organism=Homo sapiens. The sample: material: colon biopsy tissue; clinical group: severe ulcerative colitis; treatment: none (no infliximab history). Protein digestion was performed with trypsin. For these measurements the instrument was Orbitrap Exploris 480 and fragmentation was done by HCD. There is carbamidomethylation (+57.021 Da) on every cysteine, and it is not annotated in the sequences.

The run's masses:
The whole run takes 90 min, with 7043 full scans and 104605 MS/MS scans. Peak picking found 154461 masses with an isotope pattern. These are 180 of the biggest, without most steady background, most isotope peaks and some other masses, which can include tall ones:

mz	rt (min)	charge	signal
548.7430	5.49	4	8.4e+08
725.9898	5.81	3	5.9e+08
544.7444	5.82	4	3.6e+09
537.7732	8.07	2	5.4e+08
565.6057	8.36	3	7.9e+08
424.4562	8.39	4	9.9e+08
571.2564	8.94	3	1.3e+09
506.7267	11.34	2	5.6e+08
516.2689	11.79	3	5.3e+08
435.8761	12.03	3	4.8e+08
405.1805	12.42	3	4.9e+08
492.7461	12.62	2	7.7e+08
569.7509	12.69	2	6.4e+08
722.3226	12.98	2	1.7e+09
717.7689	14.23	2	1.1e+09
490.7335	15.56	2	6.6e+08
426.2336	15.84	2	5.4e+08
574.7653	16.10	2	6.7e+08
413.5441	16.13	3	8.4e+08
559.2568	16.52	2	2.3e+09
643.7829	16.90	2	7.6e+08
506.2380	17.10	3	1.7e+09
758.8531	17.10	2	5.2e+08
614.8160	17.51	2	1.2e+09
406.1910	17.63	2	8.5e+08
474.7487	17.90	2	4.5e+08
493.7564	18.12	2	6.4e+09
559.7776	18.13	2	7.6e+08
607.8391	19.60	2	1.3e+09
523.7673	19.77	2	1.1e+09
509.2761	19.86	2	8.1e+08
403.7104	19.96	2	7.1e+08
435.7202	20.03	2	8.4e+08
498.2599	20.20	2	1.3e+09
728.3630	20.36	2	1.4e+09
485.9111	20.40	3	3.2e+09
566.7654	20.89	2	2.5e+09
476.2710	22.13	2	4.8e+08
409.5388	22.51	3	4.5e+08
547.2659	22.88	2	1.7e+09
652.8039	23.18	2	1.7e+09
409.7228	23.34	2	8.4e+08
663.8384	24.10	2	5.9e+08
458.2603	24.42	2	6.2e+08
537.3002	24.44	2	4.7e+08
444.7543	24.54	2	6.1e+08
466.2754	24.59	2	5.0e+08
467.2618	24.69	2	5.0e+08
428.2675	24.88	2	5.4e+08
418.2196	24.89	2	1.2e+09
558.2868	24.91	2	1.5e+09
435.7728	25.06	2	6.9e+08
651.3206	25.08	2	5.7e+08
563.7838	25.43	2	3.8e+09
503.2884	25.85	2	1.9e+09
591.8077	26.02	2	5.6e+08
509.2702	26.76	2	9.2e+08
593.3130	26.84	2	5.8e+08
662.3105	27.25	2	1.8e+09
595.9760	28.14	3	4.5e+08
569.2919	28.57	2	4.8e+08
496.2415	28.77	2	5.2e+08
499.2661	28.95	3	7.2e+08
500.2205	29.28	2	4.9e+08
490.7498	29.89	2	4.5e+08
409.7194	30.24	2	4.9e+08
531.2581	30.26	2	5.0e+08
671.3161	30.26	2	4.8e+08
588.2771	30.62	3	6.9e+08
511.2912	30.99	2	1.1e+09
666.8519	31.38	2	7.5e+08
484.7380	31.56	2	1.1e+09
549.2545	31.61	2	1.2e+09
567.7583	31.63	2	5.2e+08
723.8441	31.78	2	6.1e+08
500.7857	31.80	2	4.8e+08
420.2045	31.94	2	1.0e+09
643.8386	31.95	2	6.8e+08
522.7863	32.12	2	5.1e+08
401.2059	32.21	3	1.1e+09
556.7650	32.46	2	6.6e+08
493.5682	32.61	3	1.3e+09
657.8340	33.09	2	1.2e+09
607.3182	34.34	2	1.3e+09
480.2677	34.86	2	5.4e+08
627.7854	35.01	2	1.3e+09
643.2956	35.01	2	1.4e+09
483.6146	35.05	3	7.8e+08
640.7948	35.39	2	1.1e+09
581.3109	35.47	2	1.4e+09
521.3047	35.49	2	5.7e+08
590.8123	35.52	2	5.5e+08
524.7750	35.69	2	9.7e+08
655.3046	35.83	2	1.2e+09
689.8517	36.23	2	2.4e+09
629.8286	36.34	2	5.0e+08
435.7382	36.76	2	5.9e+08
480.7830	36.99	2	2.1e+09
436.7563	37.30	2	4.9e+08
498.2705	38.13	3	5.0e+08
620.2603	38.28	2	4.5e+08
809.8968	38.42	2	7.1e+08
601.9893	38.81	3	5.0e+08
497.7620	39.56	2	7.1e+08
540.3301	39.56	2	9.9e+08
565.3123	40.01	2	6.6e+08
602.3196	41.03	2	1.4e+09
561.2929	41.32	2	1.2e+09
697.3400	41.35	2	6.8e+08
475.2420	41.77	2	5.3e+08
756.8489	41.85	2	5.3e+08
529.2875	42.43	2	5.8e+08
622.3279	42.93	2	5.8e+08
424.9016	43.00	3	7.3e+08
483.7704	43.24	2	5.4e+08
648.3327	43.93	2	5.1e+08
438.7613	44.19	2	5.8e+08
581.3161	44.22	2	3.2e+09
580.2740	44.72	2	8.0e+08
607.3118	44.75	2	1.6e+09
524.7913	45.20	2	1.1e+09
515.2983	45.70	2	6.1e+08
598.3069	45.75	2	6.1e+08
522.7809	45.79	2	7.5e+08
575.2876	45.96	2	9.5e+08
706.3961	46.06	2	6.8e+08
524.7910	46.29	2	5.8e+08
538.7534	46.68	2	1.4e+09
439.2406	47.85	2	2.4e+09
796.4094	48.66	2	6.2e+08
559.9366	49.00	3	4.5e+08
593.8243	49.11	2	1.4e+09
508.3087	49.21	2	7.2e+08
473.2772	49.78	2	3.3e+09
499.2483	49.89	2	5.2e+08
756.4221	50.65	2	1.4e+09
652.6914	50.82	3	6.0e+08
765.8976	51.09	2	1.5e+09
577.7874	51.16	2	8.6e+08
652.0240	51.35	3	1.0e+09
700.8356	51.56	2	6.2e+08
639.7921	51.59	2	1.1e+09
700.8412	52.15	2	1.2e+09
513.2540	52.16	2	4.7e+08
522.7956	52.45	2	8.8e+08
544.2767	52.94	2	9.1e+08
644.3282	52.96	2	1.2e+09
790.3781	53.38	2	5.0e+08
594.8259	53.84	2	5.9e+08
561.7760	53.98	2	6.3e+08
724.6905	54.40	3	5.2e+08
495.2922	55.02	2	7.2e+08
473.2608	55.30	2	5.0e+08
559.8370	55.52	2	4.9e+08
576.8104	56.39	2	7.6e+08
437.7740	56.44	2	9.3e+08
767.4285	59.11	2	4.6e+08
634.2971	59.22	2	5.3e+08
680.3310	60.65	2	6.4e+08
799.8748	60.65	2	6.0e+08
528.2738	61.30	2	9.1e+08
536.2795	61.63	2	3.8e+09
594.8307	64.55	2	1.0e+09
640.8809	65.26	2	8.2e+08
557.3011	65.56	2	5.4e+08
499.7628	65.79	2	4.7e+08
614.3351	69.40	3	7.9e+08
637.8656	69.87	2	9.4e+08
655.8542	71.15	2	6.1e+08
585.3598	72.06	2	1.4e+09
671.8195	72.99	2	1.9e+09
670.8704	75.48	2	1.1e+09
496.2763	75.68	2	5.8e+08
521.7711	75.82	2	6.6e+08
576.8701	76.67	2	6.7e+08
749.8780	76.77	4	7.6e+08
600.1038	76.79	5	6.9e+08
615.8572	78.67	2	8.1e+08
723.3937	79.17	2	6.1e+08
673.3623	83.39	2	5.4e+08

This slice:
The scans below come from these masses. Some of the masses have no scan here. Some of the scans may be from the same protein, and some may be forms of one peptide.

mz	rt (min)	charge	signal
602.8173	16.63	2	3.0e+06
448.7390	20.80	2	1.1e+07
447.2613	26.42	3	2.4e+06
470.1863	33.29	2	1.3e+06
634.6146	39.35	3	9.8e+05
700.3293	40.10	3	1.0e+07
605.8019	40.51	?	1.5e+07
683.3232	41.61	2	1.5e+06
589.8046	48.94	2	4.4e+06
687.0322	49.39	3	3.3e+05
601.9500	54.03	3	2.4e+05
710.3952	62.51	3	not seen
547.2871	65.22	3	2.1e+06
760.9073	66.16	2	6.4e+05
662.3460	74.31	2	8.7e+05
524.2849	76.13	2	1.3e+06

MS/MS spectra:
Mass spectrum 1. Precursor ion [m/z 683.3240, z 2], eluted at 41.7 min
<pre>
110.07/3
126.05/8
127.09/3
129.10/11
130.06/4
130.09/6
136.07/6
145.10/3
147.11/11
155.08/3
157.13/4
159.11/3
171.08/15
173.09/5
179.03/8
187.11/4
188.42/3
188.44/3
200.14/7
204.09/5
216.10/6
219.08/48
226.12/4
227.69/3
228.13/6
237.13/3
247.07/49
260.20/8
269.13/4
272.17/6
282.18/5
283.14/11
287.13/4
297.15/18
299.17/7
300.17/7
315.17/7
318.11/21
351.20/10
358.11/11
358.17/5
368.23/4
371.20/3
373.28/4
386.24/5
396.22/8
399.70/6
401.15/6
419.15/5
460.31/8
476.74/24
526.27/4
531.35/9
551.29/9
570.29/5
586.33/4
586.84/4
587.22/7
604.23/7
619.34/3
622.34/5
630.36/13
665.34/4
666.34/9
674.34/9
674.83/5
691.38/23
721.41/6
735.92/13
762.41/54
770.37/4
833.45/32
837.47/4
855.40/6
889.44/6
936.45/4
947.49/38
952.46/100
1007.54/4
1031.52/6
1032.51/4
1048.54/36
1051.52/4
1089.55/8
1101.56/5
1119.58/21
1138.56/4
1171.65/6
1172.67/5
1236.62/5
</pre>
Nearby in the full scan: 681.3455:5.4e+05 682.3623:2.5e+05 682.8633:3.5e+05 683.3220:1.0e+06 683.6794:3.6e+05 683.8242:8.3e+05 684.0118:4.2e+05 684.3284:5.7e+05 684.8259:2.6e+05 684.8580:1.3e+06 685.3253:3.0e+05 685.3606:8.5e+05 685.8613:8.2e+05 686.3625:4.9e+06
Possible peptides:
  DMATNAACASLLK	99%
Source protein: Osteoclast-stimulating factor 1 (OSTF1, Q92882)
Identified fragments: y(1)-H2O 129.10, y(1)-NH3 130.09, internal AT-CO 145.10, y(1) 147.11, internal AT-H2O 155.08, internal AT 173.09, internal TN 216.10, a(2) 219.08, b(2) 247.07, y(2) 260.20, internal ATN 287.13, b(3) 318.11, y(3) 373.28, b(4)-H2O 401.15, b(4) 419.15, y(4) 460.31, y(5) 531.35, y(11)-H2O 2+ 551.29, b(6)-NH3 587.22, b(6) 604.23, y(6) 691.38, y(7) 762.41, y(8) 833.45, y(9) 947.49, y(10)-NH3 1031.52, y(10) 1048.54, y(11)-H2O 1101.56, y(11) 1119.58

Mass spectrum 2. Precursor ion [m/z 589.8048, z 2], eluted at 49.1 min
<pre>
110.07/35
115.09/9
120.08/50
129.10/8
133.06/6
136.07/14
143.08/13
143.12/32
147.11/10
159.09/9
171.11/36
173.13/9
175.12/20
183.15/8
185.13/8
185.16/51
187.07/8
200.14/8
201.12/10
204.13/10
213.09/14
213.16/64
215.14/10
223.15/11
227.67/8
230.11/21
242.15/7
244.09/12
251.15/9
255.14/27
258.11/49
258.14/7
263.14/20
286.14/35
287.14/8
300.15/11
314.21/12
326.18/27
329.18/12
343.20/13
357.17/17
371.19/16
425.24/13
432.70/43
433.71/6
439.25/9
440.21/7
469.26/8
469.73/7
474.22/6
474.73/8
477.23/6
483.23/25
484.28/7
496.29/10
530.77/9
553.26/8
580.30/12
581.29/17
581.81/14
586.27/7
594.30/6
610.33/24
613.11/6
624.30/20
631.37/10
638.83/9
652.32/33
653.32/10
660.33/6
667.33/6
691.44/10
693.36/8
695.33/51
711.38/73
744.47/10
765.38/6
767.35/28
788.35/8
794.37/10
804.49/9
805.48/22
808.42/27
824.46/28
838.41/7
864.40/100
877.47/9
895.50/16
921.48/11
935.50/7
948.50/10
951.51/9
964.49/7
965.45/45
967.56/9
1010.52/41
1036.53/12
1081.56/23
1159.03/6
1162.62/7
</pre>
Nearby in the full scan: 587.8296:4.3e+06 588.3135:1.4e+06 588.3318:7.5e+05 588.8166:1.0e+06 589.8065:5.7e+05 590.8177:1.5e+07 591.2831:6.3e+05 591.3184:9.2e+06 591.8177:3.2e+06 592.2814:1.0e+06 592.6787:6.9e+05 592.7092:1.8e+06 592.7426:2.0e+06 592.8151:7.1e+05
Possible peptides:
  AADLLAADFSGK	98%
Source protein: Multiple C2 and transmembrane domain-containing protein 2 (MCTP2, Q6DN12)
Identified fragments: a(2) 115.09, imm F 120.08, y(1)-H2O 129.10, b(2) 143.08, y(1) 147.11, y(2) 204.13, a(3) 230.11, b(3) 258.11, a(4) 343.20, b(4) 371.19, b(5) 484.28, y(5) 553.26, parent-NH3 2+ 581.29, y(6) 624.30, y(7) 695.33, y(8) 808.42, y(10) 1036.53
Probable co-eluting peptide: VLTPDAFVCR, charge 2, m/z 589.31; its peaks: y(1) 175.12, b(2) 213.16, b(3) 314.21, y(5) 652.32, y(6) 767.35, y(7) 864.40, y(8) 965.45

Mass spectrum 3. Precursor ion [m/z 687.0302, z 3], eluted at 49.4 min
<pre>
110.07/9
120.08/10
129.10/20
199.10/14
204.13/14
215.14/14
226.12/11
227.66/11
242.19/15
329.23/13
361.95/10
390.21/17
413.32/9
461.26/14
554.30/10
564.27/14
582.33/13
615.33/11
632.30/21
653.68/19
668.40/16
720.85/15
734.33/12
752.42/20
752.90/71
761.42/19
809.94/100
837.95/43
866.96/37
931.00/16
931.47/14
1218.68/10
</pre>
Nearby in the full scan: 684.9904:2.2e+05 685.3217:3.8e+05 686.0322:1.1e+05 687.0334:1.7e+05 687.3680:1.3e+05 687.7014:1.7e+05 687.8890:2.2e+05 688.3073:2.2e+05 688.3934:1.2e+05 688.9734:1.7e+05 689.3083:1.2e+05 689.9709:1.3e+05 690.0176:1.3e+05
Possible peptides: no confident match

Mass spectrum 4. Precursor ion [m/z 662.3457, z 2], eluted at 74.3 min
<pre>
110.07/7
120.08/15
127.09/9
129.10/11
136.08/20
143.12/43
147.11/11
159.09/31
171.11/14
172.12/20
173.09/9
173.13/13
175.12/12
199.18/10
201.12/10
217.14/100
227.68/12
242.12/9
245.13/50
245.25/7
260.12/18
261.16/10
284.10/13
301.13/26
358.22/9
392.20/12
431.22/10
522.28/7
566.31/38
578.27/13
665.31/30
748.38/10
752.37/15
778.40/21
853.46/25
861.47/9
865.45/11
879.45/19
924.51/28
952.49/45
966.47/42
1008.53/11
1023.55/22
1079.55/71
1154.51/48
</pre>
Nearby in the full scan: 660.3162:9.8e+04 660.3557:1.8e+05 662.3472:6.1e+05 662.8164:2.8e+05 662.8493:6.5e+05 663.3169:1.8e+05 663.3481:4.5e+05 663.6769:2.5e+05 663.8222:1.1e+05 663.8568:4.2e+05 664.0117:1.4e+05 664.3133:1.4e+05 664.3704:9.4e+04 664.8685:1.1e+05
Possible peptides:
  MILSTISWMGGK	99%
Source protein: Cell cycle control protein 50A (TMEM30A, Q9NV96)
Identified fragments: y(1)-H2O 129.10, y(1) 147.11, imm W 159.09, internal LS-CO 173.13, internal LS 201.12, a(2) 217.14, b(2) 245.13, y(3) 261.16, b(3) 358.22, y(4) 392.20, y(8)-H2O 2+ 431.22, y(5) 578.27, y(6) 665.31, y(7) 778.40, y(8) 879.45, y(9) 966.47, y(10) 1079.55

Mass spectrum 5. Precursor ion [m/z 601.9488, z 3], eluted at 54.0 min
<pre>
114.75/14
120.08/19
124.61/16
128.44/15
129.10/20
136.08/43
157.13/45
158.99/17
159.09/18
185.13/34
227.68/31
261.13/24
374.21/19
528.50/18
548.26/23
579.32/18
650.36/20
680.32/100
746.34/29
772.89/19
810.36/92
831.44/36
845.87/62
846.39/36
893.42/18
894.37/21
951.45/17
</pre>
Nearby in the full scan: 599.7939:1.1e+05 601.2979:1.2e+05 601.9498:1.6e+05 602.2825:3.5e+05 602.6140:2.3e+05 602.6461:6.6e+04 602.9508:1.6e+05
Possible peptides:
  LAEMPADSGYPAYLGAR with a sodium ion in place of a proton (+21.982 Da) (unlocalised)	40%
Source protein: V-type proton ATPase catalytic subunit A (ATP6V1A, P38606), if the peptide is right
Identified fragments: imm Y 136.08, a(2) 157.13, b(2) 185.13, y(7) 2+ 374.21, y(5) 579.32, y(6) 650.36, y(13) 2+ 680.32, y(15) 2+ 810.36, y(16) 2+ 845.87, b(9) 894.37

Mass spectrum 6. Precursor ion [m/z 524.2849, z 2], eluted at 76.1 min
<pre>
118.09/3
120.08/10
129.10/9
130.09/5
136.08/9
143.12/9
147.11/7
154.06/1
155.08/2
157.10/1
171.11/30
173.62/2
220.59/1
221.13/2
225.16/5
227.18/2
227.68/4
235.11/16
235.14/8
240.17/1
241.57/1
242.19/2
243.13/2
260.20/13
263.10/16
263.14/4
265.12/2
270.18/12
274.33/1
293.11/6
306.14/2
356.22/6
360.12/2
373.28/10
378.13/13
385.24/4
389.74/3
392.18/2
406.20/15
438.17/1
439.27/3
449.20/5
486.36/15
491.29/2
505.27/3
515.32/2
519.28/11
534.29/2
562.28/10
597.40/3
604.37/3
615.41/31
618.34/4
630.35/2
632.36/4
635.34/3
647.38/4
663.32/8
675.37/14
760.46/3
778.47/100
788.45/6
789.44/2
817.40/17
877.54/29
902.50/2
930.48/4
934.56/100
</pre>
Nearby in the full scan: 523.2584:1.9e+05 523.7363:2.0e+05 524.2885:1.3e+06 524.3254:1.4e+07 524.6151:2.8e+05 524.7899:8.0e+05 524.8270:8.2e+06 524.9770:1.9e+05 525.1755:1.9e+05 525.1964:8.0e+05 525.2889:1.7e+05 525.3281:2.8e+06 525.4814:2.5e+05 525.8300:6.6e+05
Possible peptides: none found
Seems to contain ions of: LGVYELLLK, charge 2, m/z 524.33; its peaks: y(1) 147.11, b(2) 171.11, y(2) 260.20, b(3) 270.18, y(3) 373.28, y(4) 486.36, b(5) 562.28, y(5) 615.41, b(6) 675.37, y(6) 778.47, b(7) 788.45, y(7) 877.54, y(8) 934.56

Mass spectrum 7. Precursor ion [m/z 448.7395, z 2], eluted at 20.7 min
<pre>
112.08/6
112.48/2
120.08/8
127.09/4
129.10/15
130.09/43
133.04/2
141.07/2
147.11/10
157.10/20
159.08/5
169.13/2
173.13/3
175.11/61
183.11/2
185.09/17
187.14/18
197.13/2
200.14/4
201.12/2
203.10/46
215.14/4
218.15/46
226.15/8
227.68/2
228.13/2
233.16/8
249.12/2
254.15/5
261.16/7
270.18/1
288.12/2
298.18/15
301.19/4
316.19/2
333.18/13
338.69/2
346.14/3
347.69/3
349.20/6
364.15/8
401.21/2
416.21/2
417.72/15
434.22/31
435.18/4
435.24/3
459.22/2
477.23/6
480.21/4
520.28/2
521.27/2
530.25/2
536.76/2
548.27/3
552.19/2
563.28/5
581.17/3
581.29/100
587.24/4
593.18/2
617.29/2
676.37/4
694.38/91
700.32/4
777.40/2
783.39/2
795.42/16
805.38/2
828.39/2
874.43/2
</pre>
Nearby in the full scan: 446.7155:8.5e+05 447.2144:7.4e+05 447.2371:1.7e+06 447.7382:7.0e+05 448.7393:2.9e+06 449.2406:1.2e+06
Possible peptides:
  TTIFTDAK	99%
Source protein: Elongin-B (ELOB, Q15370)
Identified fragments: imm F 120.08, y(1)-H2O 129.10, y(1)-NH3 130.09, y(1) 147.11, a(2) 175.11, b(2)-H2O 185.09, internal TI-CO 187.14, internal TI-H2O 197.13, y(2)-H2O 200.14, y(2)-NH3 201.12, b(2) 203.10, internal TI 215.14, y(2) 218.15, internal IF-CO 233.16, internal FT 249.12, internal IF 261.16, internal TDA 288.12, b(3)-H2O 298.18, b(3) 316.19, y(3) 333.18, y(6)-H2O 2+ 338.69, internal FTD-H2O 346.14, y(6) 2+ 347.69, internal FTD 364.15, y(4)-H2O 416.21, y(4) 434.22, internal IFTD 477.23, y(5)-H2O 563.28, y(5) 581.29, y(6)-H2O 676.37, y(6) 694.38, y(7) 795.42

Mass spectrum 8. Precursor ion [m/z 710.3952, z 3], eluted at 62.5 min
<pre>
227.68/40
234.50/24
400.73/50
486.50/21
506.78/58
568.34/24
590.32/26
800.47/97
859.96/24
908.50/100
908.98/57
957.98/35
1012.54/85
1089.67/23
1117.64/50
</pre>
Possible peptides:
  LSLPPREPQVPDPLLSSQR	90%
Source protein: Rho GTPase-activating protein 30 (ARHGAP30, Q7Z6I6)
Identified fragments: y(7) 2+ 400.73, y(9) 2+ 506.78, y(5) 590.32, y(7) 800.47, y(15) 2+ 859.96, y(16) 2+ 908.50, y(9) 1012.54, b(10) 1117.64

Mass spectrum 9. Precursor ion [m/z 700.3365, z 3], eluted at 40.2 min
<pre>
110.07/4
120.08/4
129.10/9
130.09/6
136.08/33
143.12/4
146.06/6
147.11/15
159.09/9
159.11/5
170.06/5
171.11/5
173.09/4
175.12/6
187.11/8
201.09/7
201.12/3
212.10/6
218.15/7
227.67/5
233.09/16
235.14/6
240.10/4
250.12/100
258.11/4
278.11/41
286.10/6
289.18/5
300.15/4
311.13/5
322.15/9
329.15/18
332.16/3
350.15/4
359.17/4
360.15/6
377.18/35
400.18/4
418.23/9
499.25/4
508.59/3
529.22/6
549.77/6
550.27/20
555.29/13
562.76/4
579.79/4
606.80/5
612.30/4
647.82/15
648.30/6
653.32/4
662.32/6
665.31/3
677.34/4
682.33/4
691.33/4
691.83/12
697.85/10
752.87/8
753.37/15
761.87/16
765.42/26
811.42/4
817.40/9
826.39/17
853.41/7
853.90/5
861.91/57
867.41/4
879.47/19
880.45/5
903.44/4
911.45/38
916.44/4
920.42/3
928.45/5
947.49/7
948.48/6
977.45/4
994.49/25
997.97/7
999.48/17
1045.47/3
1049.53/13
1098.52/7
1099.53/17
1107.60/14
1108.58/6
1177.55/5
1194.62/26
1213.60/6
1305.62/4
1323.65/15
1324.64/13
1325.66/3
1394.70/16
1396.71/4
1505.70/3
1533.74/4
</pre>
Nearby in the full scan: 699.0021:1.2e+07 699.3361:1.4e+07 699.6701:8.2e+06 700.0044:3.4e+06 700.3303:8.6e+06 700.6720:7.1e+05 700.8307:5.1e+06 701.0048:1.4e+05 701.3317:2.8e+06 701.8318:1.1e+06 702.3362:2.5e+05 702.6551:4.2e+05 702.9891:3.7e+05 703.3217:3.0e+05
Possible peptides:
  NYVAEQAESIDNPLHEAAK	99%
Source protein: Osteoclast-stimulating factor 1 (OSTF1, Q92882)
Identified fragments: imm H 110.07, y(1)-H2O 129.10, y(1)-NH3 130.09, imm Y 136.08, internal VA-CO 143.12, y(1) 147.11, internal VA 171.11, internal AE-CO 173.09, internal AE 201.09, y(2)-NH3 201.12, internal NP 212.10, y(2) 218.15, internal EQ-H2O 240.10, a(2) 250.12, internal EQ 258.11, b(2) 278.11, y(3) 289.18, internal VAE 300.15, internal AEQ-H2O 311.13, internal AEQ 329.15, b(3)-H2O 359.17, b(3)-NH3 360.15, b(3) 377.18, internal AEQA 400.18, y(4) 418.23, y(5) 555.29, y(12)-H2O 2+ 653.32, y(13) 2+ 697.85, y(14)-H2O 2+ 752.87, y(14)-NH3 2+ 753.37, y(14) 2+ 761.87, y(7) 765.42, y(15)-H2O 2+ 817.40, y(15) 2+ 826.39, y(16)-NH3 2+ 853.41, y(16) 2+ 861.91, y(8) 879.47, y(17) 2+ 911.45, y(9)-NH3 977.45, y(9) 994.49, y(11) 1194.62, y(12)-H2O 1305.62, y(12) 1323.65, y(13) 1394.70, y(14)-NH3 1505.70

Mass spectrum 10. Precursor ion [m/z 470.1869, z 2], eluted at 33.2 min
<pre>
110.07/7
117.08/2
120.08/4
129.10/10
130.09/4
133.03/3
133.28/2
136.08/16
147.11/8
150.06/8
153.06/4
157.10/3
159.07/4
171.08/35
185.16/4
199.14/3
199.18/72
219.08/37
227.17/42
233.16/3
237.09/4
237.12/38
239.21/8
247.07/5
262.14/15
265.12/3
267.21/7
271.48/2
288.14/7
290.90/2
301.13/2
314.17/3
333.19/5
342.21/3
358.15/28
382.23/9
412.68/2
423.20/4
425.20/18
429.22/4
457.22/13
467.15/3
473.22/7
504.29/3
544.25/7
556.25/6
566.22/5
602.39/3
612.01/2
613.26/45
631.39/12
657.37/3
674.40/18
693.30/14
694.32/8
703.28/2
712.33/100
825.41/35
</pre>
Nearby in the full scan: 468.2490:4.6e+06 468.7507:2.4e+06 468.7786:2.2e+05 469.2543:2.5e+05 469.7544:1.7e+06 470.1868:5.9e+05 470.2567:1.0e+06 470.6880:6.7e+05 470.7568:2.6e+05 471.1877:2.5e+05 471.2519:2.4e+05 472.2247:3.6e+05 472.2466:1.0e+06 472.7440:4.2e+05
Possible peptides:
  DMGYHVSM	55%
Source protein: V-type proton ATPase catalytic subunit A (ATP6V1A, P38606), if the peptide is right
Identified fragments: imm H 110.07, imm Y 136.08, y(1) 150.06, a(2) 219.08, y(2) 237.09, b(2) 247.07, y(7) 2+ 412.68, b(4) 467.15, y(4) 473.22, y(6) 693.30, b(6) 703.28

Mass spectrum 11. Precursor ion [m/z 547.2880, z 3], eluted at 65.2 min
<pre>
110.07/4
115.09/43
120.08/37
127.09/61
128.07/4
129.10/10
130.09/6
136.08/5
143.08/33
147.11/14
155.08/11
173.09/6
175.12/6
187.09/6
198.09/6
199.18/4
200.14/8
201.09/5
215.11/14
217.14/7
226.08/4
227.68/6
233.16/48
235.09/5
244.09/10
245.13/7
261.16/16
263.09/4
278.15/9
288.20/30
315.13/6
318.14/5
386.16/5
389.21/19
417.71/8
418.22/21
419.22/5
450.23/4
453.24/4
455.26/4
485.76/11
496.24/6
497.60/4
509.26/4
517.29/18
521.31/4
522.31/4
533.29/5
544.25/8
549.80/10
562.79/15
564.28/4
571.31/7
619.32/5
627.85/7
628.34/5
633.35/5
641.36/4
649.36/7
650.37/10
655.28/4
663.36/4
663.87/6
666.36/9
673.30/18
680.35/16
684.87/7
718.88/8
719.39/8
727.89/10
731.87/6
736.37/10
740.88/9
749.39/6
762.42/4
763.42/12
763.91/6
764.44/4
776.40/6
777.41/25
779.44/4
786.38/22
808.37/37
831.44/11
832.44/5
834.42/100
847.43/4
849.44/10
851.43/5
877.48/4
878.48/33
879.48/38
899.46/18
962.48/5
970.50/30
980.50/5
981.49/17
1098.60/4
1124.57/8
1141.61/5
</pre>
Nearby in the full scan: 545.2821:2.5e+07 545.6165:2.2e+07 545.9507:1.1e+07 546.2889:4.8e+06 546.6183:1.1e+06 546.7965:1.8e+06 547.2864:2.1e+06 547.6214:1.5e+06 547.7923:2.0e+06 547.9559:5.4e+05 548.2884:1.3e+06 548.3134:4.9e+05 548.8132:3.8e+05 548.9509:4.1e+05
Possible peptides:
  AAENIK[+43.0058]ALIEHEMK	90%
Source protein: Acyl-protein thioesterase 2 (LYPLA2, O95372)
Identified fragments: imm H 110.07, a(2) 115.09, y(1)-H2O 129.10, y(1)-NH3 130.09, b(2) 143.08, y(1) 147.11, y(2) 278.15, internal AEN 315.13, b(4) 386.16, y(7) 2+ 450.23, y(8) 2+ 485.76, y(4) 544.25, y(9)-NH3 2+ 562.79, y(9) 2+ 571.31, y(10) 2+ 627.85, y(5)-H2O 655.28, y(5) 673.30, y(11) 2+ 684.87, y(12)-NH3 2+ 740.88, y(12) 2+ 749.39, y(13)-NH3 2+ 776.40, y(6) 786.38, y(7) 899.46, y(8) 970.50, y(9)-NH3 1124.57, y(9) 1141.61

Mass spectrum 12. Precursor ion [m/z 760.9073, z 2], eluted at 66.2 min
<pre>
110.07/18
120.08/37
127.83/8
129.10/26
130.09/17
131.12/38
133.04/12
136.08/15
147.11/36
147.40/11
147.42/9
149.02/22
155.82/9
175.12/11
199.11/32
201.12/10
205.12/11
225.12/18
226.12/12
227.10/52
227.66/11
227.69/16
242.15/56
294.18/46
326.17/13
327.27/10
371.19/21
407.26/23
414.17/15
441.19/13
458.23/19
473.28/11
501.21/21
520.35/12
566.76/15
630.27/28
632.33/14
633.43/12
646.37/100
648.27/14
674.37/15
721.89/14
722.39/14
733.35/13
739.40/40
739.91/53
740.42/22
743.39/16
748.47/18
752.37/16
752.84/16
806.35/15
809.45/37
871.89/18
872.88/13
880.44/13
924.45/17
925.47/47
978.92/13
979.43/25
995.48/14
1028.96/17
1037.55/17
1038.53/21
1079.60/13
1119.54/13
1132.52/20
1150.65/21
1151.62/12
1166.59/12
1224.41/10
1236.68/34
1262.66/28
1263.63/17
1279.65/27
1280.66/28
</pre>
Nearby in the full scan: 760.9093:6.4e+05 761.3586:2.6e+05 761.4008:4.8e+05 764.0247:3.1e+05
Possible peptides:
  LQEACK[+43.0058]DILLFK	90%
Source protein: cAMP-dependent protein kinase type II-alpha regulatory subunit (PRKAR2A, P13861) (or a close relative)
Identified fragments: imm F 120.08, y(1)-H2O 129.10, y(1)-NH3 130.09, imm C(cam) 133.04, y(1) 147.11, b(2)-NH3 225.12, b(2) 242.15, y(2) 294.18, b(3) 371.19, y(3) 407.26, y(4) 520.35, y(5) 633.43, y(6) 748.47, y(8) 1079.60, y(9) 1150.65, y(10)-NH3 1262.66, y(10) 1279.65, y(10) isotope 1280.66

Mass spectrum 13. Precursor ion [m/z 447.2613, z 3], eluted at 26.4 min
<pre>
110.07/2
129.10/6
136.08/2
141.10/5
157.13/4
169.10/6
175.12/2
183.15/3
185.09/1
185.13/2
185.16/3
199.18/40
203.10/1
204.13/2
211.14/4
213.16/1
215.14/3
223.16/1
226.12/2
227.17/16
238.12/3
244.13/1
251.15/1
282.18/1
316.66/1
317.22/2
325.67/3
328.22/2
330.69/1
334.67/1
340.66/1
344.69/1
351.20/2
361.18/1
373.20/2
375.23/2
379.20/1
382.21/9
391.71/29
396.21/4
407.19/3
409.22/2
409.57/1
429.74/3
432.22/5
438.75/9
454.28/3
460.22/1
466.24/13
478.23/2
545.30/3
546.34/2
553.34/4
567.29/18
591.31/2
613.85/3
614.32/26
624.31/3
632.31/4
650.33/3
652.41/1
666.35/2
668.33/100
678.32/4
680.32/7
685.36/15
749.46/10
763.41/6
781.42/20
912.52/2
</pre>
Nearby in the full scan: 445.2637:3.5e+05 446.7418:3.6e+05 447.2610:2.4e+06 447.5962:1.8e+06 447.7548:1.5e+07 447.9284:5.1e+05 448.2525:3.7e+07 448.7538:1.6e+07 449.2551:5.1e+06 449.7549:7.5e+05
Possible peptides:
  LADKYPVVHIGK	90%
Source protein: Procollagen-lysine,2-oxoglutarate 5-dioxygenase 2 (PLOD2, O00469)
Identified fragments: imm H 110.07, y(1)-H2O 129.10, imm Y 136.08, a(2) 157.13, b(2) 185.13, y(2) 204.13, y(3) 317.22, b(6) 2+ 344.69, y(7) 2+ 375.23, y(11) 3+ 409.57, y(4) 454.28, y(5) 553.34, b(5) 591.31, y(11) 2+ 613.85, y(6) 652.41, y(7) 749.46, y(8) 912.52

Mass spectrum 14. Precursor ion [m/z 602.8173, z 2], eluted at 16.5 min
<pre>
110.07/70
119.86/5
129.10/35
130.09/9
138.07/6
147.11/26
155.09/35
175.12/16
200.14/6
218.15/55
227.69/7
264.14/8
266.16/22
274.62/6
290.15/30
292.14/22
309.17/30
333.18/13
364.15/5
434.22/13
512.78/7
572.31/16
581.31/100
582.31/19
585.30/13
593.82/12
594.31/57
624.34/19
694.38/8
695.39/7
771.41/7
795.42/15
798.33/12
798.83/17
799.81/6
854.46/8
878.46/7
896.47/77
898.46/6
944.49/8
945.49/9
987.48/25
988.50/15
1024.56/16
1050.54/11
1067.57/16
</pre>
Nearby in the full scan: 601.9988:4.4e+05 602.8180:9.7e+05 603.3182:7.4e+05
Against scan 7, this peptide measures about 308.16 Da heavier. Recurring here: scan 7's y(1), y(2), y(3), y(4), y(6) and y(7). Shifted by that mass: that scan's b(3) to 624.34 (b(5) here).
Possible peptides:
  HK[+43.0058]TTIFTDAK	90%
Source protein: Elongin-B (ELOB, Q15370)
Identified fragments: imm H 110.07, y(1)-H2O 129.10, y(1)-NH3 130.09, y(1) 147.11, y(2)-H2O 200.14, y(2) 218.15, b(2)-NH3 292.14, b(2) 309.17, y(3) 333.18, internal FTD 364.15, y(4) 434.22, parent-H2O 2+ 593.82, parent-NH3 2+ 594.31, b(5) 624.34, y(6) 694.38, b(6) 771.41, y(7) 795.42, b(7)-H2O 854.46, y(8)-H2O 878.46, y(8) 896.47, b(8) 987.48, y(9)-NH3 1050.54, y(9) 1067.57

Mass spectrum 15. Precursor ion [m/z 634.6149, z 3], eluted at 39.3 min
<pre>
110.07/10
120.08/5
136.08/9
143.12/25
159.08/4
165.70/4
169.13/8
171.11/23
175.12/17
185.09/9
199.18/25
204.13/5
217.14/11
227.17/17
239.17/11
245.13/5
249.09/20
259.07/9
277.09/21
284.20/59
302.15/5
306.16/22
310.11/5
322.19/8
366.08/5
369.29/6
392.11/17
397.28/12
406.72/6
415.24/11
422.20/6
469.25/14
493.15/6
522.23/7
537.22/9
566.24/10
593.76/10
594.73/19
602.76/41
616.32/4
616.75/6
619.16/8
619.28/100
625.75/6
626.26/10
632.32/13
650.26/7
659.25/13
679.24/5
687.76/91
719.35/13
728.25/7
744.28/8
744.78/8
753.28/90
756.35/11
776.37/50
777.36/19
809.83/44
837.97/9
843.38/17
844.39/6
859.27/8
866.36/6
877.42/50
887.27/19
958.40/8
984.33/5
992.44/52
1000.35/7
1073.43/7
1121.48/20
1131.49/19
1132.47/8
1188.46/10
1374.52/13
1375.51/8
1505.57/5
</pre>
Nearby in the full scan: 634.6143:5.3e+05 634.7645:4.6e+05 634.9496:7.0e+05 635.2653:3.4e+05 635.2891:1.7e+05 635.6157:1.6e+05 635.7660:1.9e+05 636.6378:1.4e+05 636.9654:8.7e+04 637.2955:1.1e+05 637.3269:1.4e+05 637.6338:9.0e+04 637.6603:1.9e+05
Possible peptides:
  GIIIMGEDDDSHPSEMR	99%
Source protein: PITH domain-containing protein 1 (PITHD1, Q9GZP4)
Identified fragments: imm H 110.07, a(2) 143.12, b(2) 171.11, y(1) 175.12, internal PS 185.09, internal II-CO 199.18, internal IM-CO 217.14, internal II 227.17, internal IM 245.13, b(3) 284.20, internal IMG 302.15, y(2) 306.16, a(4) 369.29, b(4) 397.28, internal IIMG 415.24, y(7) 2+ 422.20, y(4) 522.23, y(9) 2+ 537.22, y(10) 2+ 594.73, y(5) 619.28, y(11)-H2O 2+ 650.26, y(11) 2+ 659.25, y(12)-NH3 2+ 679.24, y(12) 2+ 687.76, y(13)-H2O 2+ 744.28, y(13)-NH3 2+ 744.78, y(13) 2+ 753.28, y(6) 756.35, y(14) 2+ 809.83, y(7) 843.38, y(15) 2+ 866.36, y(8) 958.40, y(9) 1073.43, y(10) 1188.46, y(12) 1374.52, y(13) 1505.57
Probable co-eluting peptide: M[+15.9949]EDTGSYFFR, charge 2, m/z 634.76; its peaks: b(2) 277.09, y(2) 322.19, b(3) 392.11, y(3) 469.25, y(4) 632.32, y(5) 719.35, y(6) 776.37, y(7) 877.42, y(8) 992.44, y(9) 1121.48

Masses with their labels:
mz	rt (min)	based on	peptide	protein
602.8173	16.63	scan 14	HK[+43.0058]TTIFTDAK	ELOB
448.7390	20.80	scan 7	TTIFTDAK	ELOB
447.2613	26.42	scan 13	LADKYPVVHIGK	PLOD2
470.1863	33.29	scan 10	DMGYHVSM (uncertain)	ATP6V1A, if the peptide is right
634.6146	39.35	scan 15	GIIIMGEDDDSHPSEMR	PITHD1
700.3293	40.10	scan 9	NYVAEQAESIDNPLHEAAK	OSTF1
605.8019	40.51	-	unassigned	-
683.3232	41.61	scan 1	DMATNAACASLLK	OSTF1
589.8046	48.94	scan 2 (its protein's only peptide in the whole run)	AADLLAADFSGK	MCTP2 (rests on one peptide)
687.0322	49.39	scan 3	unassigned	-
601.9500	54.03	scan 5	LAEMPADSGYPAYLGAR, carrying a sodium ion in place of a proton (+21.982 Da) at an undetermined site (only a guess)	ATP6V1A, if the peptide is right
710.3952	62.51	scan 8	LSLPPREPQVPDPLLSSQR	ARHGAP30
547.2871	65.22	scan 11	AAENIK[+43.0058]ALIEHEMK	LYPLA2
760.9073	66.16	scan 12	LQEACK[+43.0058]DILLFK	PRKAR2A (or a close relative)
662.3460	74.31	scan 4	MILSTISWMGGK	TMEM30A
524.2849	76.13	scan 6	unassigned	-

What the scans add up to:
- Scans 1 and 9: 2 peptides of Osteoclast-stimulating factor 1 (OSTF1, Q92882). These scans cover residues 64-82 and 178-190 of its 214 residues.
- Scans 7 and 14: 2 peptides of Elongin-B (ELOB, Q15370). These scans cover residues 10-19 of its 118 residues.